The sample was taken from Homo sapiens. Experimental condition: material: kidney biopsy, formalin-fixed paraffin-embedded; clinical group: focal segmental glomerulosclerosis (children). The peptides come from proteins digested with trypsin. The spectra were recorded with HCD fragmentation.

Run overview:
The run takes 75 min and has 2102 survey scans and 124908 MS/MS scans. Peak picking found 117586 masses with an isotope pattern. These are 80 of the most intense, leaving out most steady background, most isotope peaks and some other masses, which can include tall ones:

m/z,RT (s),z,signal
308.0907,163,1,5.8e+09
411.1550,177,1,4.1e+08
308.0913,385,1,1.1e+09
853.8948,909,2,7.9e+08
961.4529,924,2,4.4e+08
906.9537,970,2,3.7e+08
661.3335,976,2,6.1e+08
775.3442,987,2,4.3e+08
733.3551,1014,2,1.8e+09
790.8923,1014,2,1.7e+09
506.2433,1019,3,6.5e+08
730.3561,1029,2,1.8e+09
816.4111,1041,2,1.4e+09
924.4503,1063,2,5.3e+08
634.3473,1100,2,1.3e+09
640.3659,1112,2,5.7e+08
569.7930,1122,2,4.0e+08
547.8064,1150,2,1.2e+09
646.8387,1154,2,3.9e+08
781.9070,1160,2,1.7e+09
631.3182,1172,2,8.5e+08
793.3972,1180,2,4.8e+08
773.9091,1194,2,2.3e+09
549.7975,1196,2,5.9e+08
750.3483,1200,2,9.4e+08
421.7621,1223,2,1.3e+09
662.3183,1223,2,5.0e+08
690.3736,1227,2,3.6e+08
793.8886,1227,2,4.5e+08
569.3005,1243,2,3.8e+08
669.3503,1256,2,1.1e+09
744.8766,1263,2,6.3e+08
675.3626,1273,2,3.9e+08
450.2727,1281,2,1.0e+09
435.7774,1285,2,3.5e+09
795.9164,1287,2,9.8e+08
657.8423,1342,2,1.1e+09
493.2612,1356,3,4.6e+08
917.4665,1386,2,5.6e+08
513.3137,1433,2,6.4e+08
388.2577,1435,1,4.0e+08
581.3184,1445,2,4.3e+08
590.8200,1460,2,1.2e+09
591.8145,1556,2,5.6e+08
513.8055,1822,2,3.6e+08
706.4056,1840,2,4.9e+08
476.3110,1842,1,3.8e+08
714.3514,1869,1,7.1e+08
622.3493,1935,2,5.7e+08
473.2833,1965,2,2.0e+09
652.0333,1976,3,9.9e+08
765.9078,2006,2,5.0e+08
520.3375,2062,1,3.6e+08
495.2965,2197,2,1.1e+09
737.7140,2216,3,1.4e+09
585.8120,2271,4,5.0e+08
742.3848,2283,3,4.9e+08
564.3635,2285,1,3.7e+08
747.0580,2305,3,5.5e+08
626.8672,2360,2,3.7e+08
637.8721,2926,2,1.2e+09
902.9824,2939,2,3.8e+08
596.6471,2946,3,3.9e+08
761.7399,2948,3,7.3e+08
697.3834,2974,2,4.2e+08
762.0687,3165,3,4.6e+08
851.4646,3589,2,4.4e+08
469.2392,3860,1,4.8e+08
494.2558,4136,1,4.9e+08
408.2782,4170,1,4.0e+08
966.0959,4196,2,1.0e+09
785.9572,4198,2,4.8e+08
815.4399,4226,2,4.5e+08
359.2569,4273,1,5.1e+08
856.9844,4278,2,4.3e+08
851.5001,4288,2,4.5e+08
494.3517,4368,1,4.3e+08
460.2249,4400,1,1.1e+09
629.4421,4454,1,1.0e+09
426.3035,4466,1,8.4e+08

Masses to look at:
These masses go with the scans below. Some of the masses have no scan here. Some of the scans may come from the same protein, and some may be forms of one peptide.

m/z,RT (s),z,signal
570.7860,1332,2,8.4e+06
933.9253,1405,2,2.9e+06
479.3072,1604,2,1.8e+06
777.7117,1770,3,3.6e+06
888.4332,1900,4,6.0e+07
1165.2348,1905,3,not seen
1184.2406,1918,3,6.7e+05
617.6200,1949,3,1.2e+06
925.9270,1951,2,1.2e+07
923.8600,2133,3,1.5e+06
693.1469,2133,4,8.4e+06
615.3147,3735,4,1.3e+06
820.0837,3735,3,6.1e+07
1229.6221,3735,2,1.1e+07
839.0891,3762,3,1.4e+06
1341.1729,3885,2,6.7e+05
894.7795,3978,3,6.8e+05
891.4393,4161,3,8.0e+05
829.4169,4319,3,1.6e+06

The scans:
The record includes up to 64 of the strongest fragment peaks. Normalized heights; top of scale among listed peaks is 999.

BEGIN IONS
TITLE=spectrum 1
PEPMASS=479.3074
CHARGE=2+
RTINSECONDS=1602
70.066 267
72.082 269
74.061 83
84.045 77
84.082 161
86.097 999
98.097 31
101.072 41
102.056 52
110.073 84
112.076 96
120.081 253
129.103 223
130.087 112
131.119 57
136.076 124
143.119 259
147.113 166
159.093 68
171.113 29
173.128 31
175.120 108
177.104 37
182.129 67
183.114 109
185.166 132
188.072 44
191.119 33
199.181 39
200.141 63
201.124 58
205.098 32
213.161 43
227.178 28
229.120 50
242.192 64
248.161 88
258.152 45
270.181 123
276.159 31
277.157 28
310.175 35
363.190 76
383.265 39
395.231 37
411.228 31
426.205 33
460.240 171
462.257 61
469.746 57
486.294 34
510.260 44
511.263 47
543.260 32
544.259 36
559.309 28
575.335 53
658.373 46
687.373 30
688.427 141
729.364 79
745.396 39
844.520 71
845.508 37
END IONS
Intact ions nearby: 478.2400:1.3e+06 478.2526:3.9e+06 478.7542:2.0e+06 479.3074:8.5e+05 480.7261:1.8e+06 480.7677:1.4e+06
Sequence: IK(+27.99)LLVSEK
Certainty: 85%
Source protein: Acyl-coenzyme A synthetase ACSM2B, mitochondrial (ACSM2B, Q68CK6) (or a close relative)
Marked peaks:
72.082	imm V
84.045	imm E-H2O
84.082	imm K-NH3
86.097	imm L/I
102.056	imm E
129.103	y1-H2O+
130.087	y1-NH3+
147.113	y1+
270.181	b2+
276.159	y2+
363.190	y3+
383.265	b3+
462.257	y4+
575.335	y5+
688.427	y6+
844.520	y7+

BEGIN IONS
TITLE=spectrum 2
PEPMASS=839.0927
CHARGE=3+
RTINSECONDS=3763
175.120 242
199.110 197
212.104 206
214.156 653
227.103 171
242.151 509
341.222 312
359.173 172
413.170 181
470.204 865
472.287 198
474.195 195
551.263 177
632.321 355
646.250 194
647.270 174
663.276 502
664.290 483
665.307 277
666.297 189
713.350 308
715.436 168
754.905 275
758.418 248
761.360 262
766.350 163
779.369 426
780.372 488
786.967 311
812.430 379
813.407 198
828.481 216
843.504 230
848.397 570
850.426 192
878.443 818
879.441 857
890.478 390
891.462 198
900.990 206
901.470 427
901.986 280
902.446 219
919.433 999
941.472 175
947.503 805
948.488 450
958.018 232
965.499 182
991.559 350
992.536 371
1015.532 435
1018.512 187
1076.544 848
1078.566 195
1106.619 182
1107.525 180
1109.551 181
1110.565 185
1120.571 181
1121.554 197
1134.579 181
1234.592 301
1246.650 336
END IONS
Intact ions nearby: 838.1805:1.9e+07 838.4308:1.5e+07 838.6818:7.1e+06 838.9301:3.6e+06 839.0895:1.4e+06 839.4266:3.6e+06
Sequence: (+57.02)-AIVAGDEVIQEVDTVASEC(+57.02)PSLR
Certainty: 70%
Source protein: Acyl-coenzyme A synthetase ACSM2B, mitochondrial (ACSM2B, Q68CK6) (or a close relative), if the peptide is right
Marked peaks:
175.120	y1+
214.156	a2+
242.151	b2+
341.222	b3+
472.287	y4+
551.263	y10-H2O++
632.321	y5+
713.350	b7+
761.360	y6+
812.430	b8+
848.397	y7+
919.433	y8+
1018.512	y9+
1234.592	y11+

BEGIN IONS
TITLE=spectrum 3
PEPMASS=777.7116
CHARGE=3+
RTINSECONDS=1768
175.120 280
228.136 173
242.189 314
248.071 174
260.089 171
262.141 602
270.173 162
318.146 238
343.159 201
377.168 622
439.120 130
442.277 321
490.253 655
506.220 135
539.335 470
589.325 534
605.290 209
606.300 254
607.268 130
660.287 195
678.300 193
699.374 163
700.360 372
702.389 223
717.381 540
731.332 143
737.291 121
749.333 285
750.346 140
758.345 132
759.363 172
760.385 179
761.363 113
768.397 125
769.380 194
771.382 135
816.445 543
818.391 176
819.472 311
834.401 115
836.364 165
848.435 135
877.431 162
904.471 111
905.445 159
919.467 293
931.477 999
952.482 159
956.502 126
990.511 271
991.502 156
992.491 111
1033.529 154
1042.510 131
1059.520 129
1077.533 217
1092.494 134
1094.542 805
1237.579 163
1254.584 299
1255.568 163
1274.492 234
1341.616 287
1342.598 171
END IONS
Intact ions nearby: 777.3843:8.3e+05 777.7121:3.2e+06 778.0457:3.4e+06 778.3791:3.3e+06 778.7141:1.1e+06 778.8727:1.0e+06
Sequence: IKPGYMGTAASC(+57.02)YDVQVIDDK
Certainty: 99%
Source protein: Acyl-coenzyme A synthetase ACSM2B, mitochondrial (ACSM2B, Q68CK6)
Marked peaks:
228.136	int(VQ)
242.189	b2+
248.071	int(SC(+57.02))
262.141	y2+
318.146	int(PGY)
377.168	y3+
490.253	y4+
589.325	y5+
699.374	y6-H2O+
700.360	y6-NH3+
717.381	y6+
749.333	b14-H2O++
758.345	b14++
816.445	y7+
848.435	b8+
919.467	b9+
931.477	y8+
990.511	b10+
1059.520	b11-H2O+
1077.533	b11+
1094.542	y9+
1237.579	b12+
1254.584	y10+
1341.616	y11+

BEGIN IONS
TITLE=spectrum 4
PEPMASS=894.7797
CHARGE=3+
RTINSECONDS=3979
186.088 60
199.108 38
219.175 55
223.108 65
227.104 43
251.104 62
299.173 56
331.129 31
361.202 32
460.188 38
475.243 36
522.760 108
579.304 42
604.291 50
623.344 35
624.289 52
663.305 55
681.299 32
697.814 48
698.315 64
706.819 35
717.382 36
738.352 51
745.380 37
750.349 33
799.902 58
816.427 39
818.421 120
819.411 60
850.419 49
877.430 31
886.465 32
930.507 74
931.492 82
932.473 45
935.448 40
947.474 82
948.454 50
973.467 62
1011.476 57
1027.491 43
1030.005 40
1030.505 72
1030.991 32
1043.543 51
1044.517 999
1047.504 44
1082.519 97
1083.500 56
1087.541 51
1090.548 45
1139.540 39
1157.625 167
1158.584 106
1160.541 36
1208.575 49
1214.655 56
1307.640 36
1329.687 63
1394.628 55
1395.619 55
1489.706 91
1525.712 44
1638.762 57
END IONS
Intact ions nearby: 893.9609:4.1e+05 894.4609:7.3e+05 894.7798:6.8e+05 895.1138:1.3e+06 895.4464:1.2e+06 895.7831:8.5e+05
Sequence: FPHLQN(+0.98)C(+57.02)LAGGESLLPETLENWR
Certainty: 90%
Runners-up: FPHLQ(+0.98)NC(+57.02)LAGGESLLPETLENWR - 5%
Source protein: Acyl-coenzyme A synthetase ACSM2B, mitochondrial (ACSM2B, Q68CK6)
Marked peaks for the leading candidate:
186.088	int(AGG)
199.108	int(PE-CO)
227.104	int(PE)
299.173	int(LAGG)
331.129	int(GGES)
361.202	y2+
460.188	int(N(+0.98)C(+57.02)LA)
475.243	y3+
522.760	y8++
579.304	y9++
604.291	y4+
623.344	b5+
663.305	b12++
697.814	b13-H2O++
698.315	b13-NH3++
706.819	b13++
717.382	y5+
738.352	b6+
818.421	y6+
947.474	y7+
1011.476	b8+
1027.491	y8-NH3+
1030.505	y18++
1044.517	y8+
1082.519	b9+
1139.540	b10+
1157.625	y9+
1394.628	b13-H2O+
1395.619	b13-NH3+
1525.712	b14+

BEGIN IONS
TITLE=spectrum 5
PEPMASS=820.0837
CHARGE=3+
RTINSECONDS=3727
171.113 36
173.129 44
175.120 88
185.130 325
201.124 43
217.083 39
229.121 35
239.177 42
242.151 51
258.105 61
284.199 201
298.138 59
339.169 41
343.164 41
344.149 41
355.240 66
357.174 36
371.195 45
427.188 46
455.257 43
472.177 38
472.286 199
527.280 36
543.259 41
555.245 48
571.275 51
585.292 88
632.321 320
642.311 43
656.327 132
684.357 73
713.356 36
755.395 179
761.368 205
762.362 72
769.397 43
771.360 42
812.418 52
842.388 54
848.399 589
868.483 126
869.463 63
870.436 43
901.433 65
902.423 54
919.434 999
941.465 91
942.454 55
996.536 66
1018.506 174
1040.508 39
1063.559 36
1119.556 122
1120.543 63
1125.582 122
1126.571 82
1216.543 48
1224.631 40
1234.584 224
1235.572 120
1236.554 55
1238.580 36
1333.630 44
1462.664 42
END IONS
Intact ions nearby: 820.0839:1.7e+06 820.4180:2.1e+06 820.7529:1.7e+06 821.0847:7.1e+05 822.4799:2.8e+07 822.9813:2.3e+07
Sequence: AIVAGDEVIQEVDTVASEC(+57.02)PSLR
Certainty: 99%
Source protein: Acyl-coenzyme A synthetase ACSM2B, mitochondrial (ACSM2B, Q68CK6) (or a close relative)
Marked peaks:
171.113	int(VA)
173.129	int(TV-CO)
175.120	y1+
185.130	b2+
201.124	int(TV)
217.083	int(DT)
229.121	int(EV)
242.151	int(IQ)
284.199	b3+
343.164	int(VAGD)
344.149	int(DEV)
355.240	b4+
371.195	int(IQE)
455.257	y4-NH3+
472.286	y4+
527.280	b6+
632.321	y5+
656.327	b7+
755.395	b8+
761.368	y6+
848.399	y7+
868.483	b9+
901.433	y8-H2O+
919.434	y8+
996.536	b10+
1018.506	y9+
1119.556	y10+
1125.582	b11+
1224.631	b12+
1234.584	y11+
1333.630	y12+
1462.664	y13+

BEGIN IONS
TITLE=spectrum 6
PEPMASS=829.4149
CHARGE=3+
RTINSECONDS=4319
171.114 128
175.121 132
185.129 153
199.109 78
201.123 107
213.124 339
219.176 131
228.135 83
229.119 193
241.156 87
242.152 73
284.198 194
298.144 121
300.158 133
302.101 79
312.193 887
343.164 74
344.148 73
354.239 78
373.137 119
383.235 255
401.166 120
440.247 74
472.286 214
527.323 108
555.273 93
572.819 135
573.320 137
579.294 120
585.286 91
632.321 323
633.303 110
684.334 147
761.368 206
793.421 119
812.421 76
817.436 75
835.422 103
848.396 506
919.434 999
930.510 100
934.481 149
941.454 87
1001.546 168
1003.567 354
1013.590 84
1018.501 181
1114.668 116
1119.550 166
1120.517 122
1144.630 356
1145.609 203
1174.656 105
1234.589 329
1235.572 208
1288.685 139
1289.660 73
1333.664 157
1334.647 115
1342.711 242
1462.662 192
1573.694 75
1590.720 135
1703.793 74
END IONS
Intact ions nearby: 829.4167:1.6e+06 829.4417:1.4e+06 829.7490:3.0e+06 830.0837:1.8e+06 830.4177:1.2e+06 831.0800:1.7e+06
Against scan 5, the neutral mass is about 27.99 Da heavier. Shared peaks include scan 5's y5+, y6+, y7+, y8+, y9+, y10+, y11+ and y13+. Moved by the same mass: scan 5's b2+ to 213.124, b3+ to 312.193, b4+ to 383.235, b6+ to 555.273.
Sequence: (+27.99)-AIVAGDEVIQEVDTVASEC(+57.02)PSLR
Certainty: 90%
Source protein: Acyl-coenzyme A synthetase ACSM2B, mitochondrial (ACSM2B, Q68CK6) (or a close relative)
Marked peaks:
171.114	int(VA)
175.121	y1+
185.129	a2+
201.123	int(TV)
213.124	b2+
228.135	y4-NH3++
229.119	int(EV)
242.152	int(IQ)
284.198	a3+
302.101	int(GDE)
312.193	b3+
343.164	int(VAGD)
344.148	int(DEV)
373.137	int(AGDE)
383.235	b4+
401.166	int(GDEV)
440.247	b5+
472.286	y4+
555.273	b6+
632.321	y5+
761.368	y6+
848.396	y7+
919.434	y8+
1018.501	y9+
1119.550	y10+
1234.589	y11+
1333.664	y12+
1462.662	y13+
1573.694	y14-NH3+
1590.720	y14+
1703.793	y15+

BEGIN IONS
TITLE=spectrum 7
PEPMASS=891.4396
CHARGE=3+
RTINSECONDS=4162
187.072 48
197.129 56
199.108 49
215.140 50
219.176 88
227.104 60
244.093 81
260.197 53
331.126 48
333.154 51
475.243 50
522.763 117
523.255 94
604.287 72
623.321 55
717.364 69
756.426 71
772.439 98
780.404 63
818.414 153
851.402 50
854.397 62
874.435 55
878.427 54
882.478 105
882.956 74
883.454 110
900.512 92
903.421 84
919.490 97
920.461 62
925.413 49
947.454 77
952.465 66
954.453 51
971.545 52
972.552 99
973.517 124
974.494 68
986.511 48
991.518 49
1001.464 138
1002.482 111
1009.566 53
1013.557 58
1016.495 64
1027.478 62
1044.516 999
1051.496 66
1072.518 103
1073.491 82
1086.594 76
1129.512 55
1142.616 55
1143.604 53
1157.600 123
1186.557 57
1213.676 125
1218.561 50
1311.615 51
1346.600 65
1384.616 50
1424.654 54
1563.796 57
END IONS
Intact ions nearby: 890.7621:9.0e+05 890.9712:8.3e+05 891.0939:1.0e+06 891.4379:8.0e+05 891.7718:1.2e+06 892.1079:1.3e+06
Sequence: FPHLQNC(+47.98)LAGGESLLPETLENWR
Certainty: 35%
Source protein: Acyl-coenzyme A synthetase ACSM2B, mitochondrial (ACSM2B, Q68CK6), if the peptide is right
Marked peaks:
244.093	int(GGE)
331.126	int(GGES)
475.243	y3+
522.763	y8++
604.287	y4+
623.321	b5+
717.364	y5+
818.414	y6+
854.397	b16-H2O++
947.454	y7+
1001.464	b8+
1016.495	y18-H2O++
1027.478	y8-NH3+
1044.516	y8+
1129.512	b10+
1157.600	y9+
1384.616	b13-H2O+

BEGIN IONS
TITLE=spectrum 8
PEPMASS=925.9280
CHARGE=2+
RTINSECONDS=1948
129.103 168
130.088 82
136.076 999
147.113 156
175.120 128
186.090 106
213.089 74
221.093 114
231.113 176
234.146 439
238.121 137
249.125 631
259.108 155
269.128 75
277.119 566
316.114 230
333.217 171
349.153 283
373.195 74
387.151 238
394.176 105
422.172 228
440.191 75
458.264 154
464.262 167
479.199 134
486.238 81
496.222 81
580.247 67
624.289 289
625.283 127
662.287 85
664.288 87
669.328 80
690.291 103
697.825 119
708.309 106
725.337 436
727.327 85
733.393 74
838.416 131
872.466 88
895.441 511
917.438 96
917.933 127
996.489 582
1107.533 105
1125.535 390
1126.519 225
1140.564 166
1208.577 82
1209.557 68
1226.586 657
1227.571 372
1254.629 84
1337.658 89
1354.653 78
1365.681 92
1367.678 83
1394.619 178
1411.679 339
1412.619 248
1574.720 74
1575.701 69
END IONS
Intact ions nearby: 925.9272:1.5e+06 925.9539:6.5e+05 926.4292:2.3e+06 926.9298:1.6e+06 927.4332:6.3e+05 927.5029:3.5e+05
Sequence: EFYGQTETGLTC(+57.02)MVSK
Certainty: 99%
Source protein: Acyl-coenzyme A synthetase ACSM2B, mitochondrial (ACSM2B, Q68CK6)
Marked peaks:
129.103	y1-H2O+
130.088	y1-NH3+
136.076	imm Y
147.113	y1+
186.090	int(GQ)
221.093	int(YG)
234.146	y2+
249.125	a2+
259.108	b2-H2O+
277.119	b2+
333.217	y3+
349.153	int(YGQ)
422.172	b3-H2O+
440.191	b3+
464.262	y4+
479.199	b4-H2O+
496.222	int(FYGQ)
624.289	y5+
697.825	y13-NH3++
708.309	b6-H2O+
725.337	y6+
838.416	y7+
895.441	y8+
996.489	y9+
1107.533	y10-H2O+
1125.535	y10+
1126.519	b10+
1208.577	y11-H2O+
1209.557	b11-H2O+
1226.586	y11+
1227.571	b11+
1354.653	y12+
1394.619	y13-NH3+
1411.679	y13+
1574.720	y14+

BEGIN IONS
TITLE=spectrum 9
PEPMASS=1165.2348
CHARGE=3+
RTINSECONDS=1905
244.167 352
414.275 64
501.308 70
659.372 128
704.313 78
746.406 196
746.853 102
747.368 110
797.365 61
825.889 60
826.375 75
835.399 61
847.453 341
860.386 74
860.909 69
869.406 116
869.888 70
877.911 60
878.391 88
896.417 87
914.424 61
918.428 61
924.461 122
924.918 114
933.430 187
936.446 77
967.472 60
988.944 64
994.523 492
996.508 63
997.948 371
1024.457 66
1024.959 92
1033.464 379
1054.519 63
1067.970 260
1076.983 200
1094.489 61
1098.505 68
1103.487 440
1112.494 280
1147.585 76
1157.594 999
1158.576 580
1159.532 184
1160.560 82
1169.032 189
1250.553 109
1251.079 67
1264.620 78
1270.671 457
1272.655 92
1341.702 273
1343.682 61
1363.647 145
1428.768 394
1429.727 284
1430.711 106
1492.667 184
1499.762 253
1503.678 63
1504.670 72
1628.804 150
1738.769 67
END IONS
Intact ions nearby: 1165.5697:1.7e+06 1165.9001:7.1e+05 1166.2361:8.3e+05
Sequence: LLNEASTTHHC(+57.02)VETGSQEASAIYFTSGTSGLPK
Certainty: 99%
Source protein: Acyl-coenzyme A synthetase ACSM2B, mitochondrial (ACSM2B, Q68CK6) (or a close relative)
Marked peaks:
244.167	y2+
414.275	y4+
501.308	y5+
659.372	y7+
746.406	y8+
746.853	b13++
797.365	b14++
825.889	b15++
847.453	y9+
860.386	b16-H2O++
869.406	b16++
924.918	b17-NH3++
933.430	b17++
967.472	b9+
988.944	b18-H2O++
994.523	y10+
997.948	b18++
1024.457	b19-H2O++
1024.959	b19-NH3++
1033.464	b19++
1067.970	b20-H2O++
1076.983	b20++
1103.487	b21-H2O++
1112.494	b21++
1157.594	y11+
1159.532	p-NH3+++
1169.032	b22++
1250.553	b23++
1270.671	y12+
1341.702	y13+
1363.647	b12+
1492.667	b13+
1499.762	y15+
1503.678	y29-H2O++
1628.804	y16+

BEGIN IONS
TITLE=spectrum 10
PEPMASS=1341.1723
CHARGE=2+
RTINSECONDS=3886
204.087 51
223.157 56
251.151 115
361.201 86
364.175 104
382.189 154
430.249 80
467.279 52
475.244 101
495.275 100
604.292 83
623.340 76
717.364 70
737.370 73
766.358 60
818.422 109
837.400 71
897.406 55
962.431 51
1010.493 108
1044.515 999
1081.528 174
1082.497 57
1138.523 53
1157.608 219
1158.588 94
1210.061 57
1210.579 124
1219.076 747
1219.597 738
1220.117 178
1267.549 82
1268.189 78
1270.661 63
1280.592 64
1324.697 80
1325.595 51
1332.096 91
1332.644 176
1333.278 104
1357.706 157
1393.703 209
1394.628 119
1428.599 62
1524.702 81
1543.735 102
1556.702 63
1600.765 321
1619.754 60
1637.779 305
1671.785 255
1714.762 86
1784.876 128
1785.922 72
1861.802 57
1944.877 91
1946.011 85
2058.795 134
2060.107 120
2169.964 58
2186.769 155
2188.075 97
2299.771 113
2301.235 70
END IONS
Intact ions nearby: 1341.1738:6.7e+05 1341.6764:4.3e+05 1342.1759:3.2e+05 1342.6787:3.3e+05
Against scan 4, the neutral mass is about 0.99 Da lighter. Shared peaks include that scan's b5+, y2+, y3+, y4+, y6+, y8+ and y9+. Shifted by that mass: scan 4's b6+ to 737.370, b8+ to 1010.493, b9+ to 1081.528, b14+ to 1524.702.
Sequence: FPHLQNC(+57.02)LAGGESLLPETLENWR
Certainty: 99%
Source protein: Acyl-coenzyme A synthetase ACSM2B, mitochondrial (ACSM2B, Q68CK6)
Marked peaks:
223.157	int(HL-CO)
251.151	int(HL)
361.201	y2+
364.175	b3-H2O+
382.189	b3+
467.279	a4+
475.244	y3+
495.275	b4+
604.292	y4+
623.340	b5+
717.364	y5+
737.370	b6+
818.422	y6+
897.406	b7+
1010.493	b8+
1044.515	y8+
1081.528	b9+
1157.608	y9+
1210.579	y21-NH3++
1219.076	y21++
1270.661	y10+
1332.644	p-NH3++
1357.706	y11+
1394.628	b13-NH3+
1524.702	b14+
1600.765	y14+
1637.779	b15+

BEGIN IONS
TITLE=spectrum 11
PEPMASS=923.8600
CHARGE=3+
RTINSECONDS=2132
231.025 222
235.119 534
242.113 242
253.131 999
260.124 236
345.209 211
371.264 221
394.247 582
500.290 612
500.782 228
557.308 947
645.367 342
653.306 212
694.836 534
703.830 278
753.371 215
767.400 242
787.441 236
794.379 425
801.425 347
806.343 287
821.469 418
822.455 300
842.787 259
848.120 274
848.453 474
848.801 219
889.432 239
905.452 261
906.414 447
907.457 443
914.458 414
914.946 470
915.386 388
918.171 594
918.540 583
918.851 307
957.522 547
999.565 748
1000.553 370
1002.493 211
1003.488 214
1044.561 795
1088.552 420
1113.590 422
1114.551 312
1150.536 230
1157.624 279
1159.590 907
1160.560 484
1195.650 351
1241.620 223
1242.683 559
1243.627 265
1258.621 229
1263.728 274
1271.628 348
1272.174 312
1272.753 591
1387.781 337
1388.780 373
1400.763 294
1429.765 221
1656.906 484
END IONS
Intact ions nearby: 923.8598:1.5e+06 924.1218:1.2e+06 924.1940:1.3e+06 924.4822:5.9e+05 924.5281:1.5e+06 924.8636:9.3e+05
Sequence: VKPIRPIGIFSGYVENPDK(+14.02)TAANIR
Certainty: 25%
Runners-up: VKPIRPIGIFSGYVENPD(+14.02)KTAANIR - 5%
Source protein: Acyl-coenzyme A synthetase ACSM2B, mitochondrial (ACSM2B, Q68CK6), if the peptide is right
Marked peaks for the leading candidate:
394.247	y7++
500.290	y9++
557.308	y10++
645.367	y6+
889.432	y16-H2O++
918.171	p-NH3+++
999.565	y9+
1113.590	y10+
1157.624	y21-H2O++

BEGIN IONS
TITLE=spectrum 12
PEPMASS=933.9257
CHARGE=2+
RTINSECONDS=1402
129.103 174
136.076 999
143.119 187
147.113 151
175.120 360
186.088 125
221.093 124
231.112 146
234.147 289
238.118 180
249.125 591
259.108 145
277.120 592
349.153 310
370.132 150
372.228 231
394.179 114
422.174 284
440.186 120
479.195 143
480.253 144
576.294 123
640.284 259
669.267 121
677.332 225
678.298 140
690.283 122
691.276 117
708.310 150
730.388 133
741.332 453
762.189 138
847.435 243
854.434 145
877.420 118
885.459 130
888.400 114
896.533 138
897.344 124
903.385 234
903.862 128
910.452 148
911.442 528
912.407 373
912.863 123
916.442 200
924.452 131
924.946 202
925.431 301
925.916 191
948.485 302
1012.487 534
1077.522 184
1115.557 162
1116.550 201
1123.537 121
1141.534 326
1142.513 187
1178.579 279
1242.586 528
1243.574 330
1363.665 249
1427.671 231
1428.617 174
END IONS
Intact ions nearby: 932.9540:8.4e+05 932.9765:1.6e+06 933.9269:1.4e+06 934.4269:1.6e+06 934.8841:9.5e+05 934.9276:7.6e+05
Compared with scan 8, this peptide measures about 16.00 Da heavier. Shared peaks include that scan's b2+, b3+, y1+ and y2+. Moved by the same mass: that scan's y4+ to 480.253, y5+ to 640.284, y6+ to 741.332, y8+ to 911.442, y9+ to 1012.487.
Sequence: EFYGQTETGLTC(+57.02)M(+15.99)VSK
Certainty: 99%
Source protein: Acyl-coenzyme A synthetase ACSM2B, mitochondrial (ACSM2B, Q68CK6)
Marked peaks:
129.103	y1-H2O+
136.076	imm Y
147.113	y1+
186.088	int(GQ)
221.093	int(YG)
234.147	y2+
249.125	a2+
259.108	b2-H2O+
277.120	b2+
349.153	int(YGQ)
422.174	b3-H2O+
440.186	b3+
479.195	b4-H2O+
480.253	y4+
640.284	y5+
677.332	y6-CH4SO+
708.310	b6-H2O+
741.332	y6+
911.442	y8+
948.485	y9-CH4SO+
1012.487	y9+
1141.534	y10+
1178.579	y11-CH4SO+
1242.586	y11+
1363.665	y13-CH4SO+
1427.671	y13+

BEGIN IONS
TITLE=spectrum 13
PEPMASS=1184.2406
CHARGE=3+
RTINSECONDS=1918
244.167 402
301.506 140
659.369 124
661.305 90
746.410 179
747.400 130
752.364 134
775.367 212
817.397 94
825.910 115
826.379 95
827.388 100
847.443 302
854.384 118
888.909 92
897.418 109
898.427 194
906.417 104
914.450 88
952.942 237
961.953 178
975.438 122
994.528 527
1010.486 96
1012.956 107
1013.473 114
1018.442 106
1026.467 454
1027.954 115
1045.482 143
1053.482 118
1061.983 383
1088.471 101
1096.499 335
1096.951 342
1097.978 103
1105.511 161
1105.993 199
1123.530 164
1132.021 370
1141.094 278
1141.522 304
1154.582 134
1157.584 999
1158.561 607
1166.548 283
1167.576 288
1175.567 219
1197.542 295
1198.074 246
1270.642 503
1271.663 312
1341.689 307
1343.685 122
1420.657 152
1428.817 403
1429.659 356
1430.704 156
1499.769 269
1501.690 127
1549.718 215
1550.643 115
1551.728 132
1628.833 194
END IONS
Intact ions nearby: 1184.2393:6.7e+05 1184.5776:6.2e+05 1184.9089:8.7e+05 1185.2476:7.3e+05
Sequence: LLNEASTTH(+57.02)HC(+57.02)VETGSQEASAIYFTSGTSGLPK
Certainty: 15%
Runners-up: LLNEASTTHH(+57.02)C(+57.02)VETGSQEASAIYFTSGTSGLPK - 15%
Source protein: Acyl-coenzyme A synthetase ACSM2B, mitochondrial (ACSM2B, Q68CK6) (or a close relative), if the peptide is right
Marked peaks for the leading candidate:
244.167	y2+
659.369	y7+
661.305	b11++
746.410	y8+
775.367	b13++
847.443	y9+
854.384	b15++
888.909	b16-H2O++
952.942	b17-H2O++
961.953	b17++
994.528	y10+
1026.467	b18++
1053.482	b19-NH3++
1061.983	b19++
1096.499	b20-H2O++
1105.511	b20++
1132.021	b21-H2O++
1157.584	y11+
1197.542	b22++
1341.689	y13+
1420.657	b12+
1499.769	y15+
1549.718	b13+
1628.833	y16+

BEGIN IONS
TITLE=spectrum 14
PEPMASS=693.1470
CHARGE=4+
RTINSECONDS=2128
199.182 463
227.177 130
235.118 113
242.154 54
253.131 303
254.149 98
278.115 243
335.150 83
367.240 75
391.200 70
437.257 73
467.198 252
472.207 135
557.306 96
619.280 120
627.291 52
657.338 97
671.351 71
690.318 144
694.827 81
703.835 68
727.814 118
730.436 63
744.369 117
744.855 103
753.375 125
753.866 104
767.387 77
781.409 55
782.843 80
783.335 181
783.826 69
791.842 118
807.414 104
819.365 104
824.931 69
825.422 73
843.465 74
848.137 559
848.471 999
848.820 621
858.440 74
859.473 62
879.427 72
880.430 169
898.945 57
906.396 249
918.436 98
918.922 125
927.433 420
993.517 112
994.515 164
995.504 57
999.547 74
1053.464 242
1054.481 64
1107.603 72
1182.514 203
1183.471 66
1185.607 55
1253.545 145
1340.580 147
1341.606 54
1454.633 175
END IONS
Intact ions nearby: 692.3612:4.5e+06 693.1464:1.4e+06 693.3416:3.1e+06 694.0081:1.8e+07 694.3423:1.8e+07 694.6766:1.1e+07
Sequence: no confident match

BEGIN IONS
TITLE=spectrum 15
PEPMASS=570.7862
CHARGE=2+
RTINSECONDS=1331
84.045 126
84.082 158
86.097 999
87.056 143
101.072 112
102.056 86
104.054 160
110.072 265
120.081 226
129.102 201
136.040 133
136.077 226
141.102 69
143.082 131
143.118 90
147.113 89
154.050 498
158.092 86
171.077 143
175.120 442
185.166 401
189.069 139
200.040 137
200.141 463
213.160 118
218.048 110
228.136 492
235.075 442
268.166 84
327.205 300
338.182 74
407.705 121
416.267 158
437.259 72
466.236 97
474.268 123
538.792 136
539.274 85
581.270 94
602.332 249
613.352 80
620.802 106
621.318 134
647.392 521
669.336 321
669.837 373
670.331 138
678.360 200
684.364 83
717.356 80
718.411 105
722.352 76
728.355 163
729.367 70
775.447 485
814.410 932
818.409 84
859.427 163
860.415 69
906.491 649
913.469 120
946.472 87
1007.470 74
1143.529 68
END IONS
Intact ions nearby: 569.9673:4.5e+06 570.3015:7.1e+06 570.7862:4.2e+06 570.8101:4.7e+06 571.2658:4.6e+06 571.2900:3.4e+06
Sequence: SM(+15.99)MGAPIVYR
Certainty: 99%
Source protein: Acyl-coenzyme A synthetase ACSM2B, mitochondrial (ACSM2B, Q68CK6) (or a close relative)
Marked peaks:
86.097	imm L/I
104.054	imm M
136.077	imm Y
158.092	y1-NH3+
171.077	b2-CH4SO+
175.120	y1+
235.075	b2+
338.182	y2+
437.259	y3+
647.392	y5+
718.411	y6+
775.447	y7+
906.491	y8+
Likely co-fragmented peptide: NLVPDADIQR [z=2] - b2+ 228.136, b3+ 327.205, y3+ 416.267, y5+ 602.332, y6+ 717.356, y7+ 814.410

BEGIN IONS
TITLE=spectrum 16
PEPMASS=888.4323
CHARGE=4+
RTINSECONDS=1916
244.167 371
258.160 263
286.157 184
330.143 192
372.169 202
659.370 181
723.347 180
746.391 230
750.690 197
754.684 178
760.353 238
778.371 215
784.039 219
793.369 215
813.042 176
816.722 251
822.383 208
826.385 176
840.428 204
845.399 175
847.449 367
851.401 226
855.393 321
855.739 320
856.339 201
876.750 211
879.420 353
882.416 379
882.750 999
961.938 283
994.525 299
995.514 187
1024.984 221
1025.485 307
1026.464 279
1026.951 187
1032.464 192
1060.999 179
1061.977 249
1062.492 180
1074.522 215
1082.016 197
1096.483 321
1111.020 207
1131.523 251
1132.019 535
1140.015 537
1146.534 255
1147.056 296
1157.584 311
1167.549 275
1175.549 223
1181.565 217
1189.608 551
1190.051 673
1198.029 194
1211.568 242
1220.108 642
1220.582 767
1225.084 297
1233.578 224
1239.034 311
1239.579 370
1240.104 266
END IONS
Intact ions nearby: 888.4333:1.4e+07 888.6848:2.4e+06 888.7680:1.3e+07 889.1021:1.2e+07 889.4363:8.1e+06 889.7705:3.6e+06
Sequence: LLNEASTTH(+57.02)HC(+57.02)VETGSQEASAIYFTSGTSGLPK
Certainty: 15%
Runners-up: LLNEASTTHH(+57.02)C(+57.02)VETGSQEASAIYFTSGTSGLPK - 15%
Source protein: Acyl-coenzyme A synthetase ACSM2B, mitochondrial (ACSM2B, Q68CK6) (or a close relative), if the peptide is right
Marked peaks for the leading candidate:
244.167	y2+
659.370	y7+
746.391	y8+
845.399	b15-H2O++
847.449	y9+
961.938	b17++
994.525	y10+
1026.464	b18++
1061.977	b19++
1096.483	b20-H2O++
1132.019	b21-H2O++
1146.534	y32+++
1157.584	y11+

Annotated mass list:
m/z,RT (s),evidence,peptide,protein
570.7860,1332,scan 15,SM(+15.99)MGAPIVYR,ACSM2B (or a close relative)
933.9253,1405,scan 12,EFYGQTETGLTC(+57.02)M(+15.99)VSK,ACSM2B
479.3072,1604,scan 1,IK(+27.99)LLVSEK,ACSM2B (or a close relative)
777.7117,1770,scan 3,IKPGYMGTAASC(+57.02)YDVQVIDDK,ACSM2B
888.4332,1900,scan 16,LLNEASTTH(+57.02)HC(+57.02)VETGSQEASAIYFTSGTSGLPK (only a guess),"ACSM2B (or a close relative), if the peptide is right"
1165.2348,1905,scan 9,LLNEASTTHHC(+57.02)VETGSQEASAIYFTSGTSGLPK,ACSM2B (or a close relative)
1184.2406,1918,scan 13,LLNEASTTH(+57.02)HC(+57.02)VETGSQEASAIYFTSGTSGLPK (only a guess),"ACSM2B (or a close relative), if the peptide is right"
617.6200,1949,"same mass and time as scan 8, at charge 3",EFYGQTETGLTC(+57.02)MVSK,ACSM2B
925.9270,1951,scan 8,EFYGQTETGLTC(+57.02)MVSK,ACSM2B
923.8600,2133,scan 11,VKPIRPIGIFSGYVENPDK(+14.02)TAANIR (only a guess),"ACSM2B, if the peptide is right"
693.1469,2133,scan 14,unassigned,-
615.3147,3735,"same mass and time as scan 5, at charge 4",AIVAGDEVIQEVDTVASEC(+57.02)PSLR,ACSM2B (or a close relative)
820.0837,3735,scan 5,AIVAGDEVIQEVDTVASEC(+57.02)PSLR,ACSM2B (or a close relative)
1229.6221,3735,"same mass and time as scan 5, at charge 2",AIVAGDEVIQEVDTVASEC(+57.02)PSLR,ACSM2B (or a close relative)
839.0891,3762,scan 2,(+57.02)-AIVAGDEVIQEVDTVASEC(+57.02)PSLR (uncertain),"ACSM2B (or a close relative), if the peptide is right"
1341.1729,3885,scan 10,FPHLQNC(+57.02)LAGGESLLPETLENWR,ACSM2B
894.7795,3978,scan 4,FPHLQN(+0.98)C(+57.02)LAGGESLLPETLENWR (site uncertain),ACSM2B
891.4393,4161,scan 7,FPHLQNC(+47.98)LAGGESLLPETLENWR (only a guess),"ACSM2B, if the peptide is right"
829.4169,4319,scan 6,(+27.99)-AIVAGDEVIQEVDTVASEC(+57.02)PSLR,ACSM2B (or a close relative)

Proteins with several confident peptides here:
- Scans 1, 3, 4, 5, 6, 8, 9, 10, 12 and 15: 7 peptides of Acyl-coenzyme A synthetase ACSM2B, mitochondrial (ACSM2B, Q68CK6). These scans cover residues 156-186, 197-229, 307-316, 328-350, 359-374 and 378-398 of its 577 residues. 4 of the peptides could also come from a close relative. Scans 2, 7, 11, 13 and 16 may belong here too.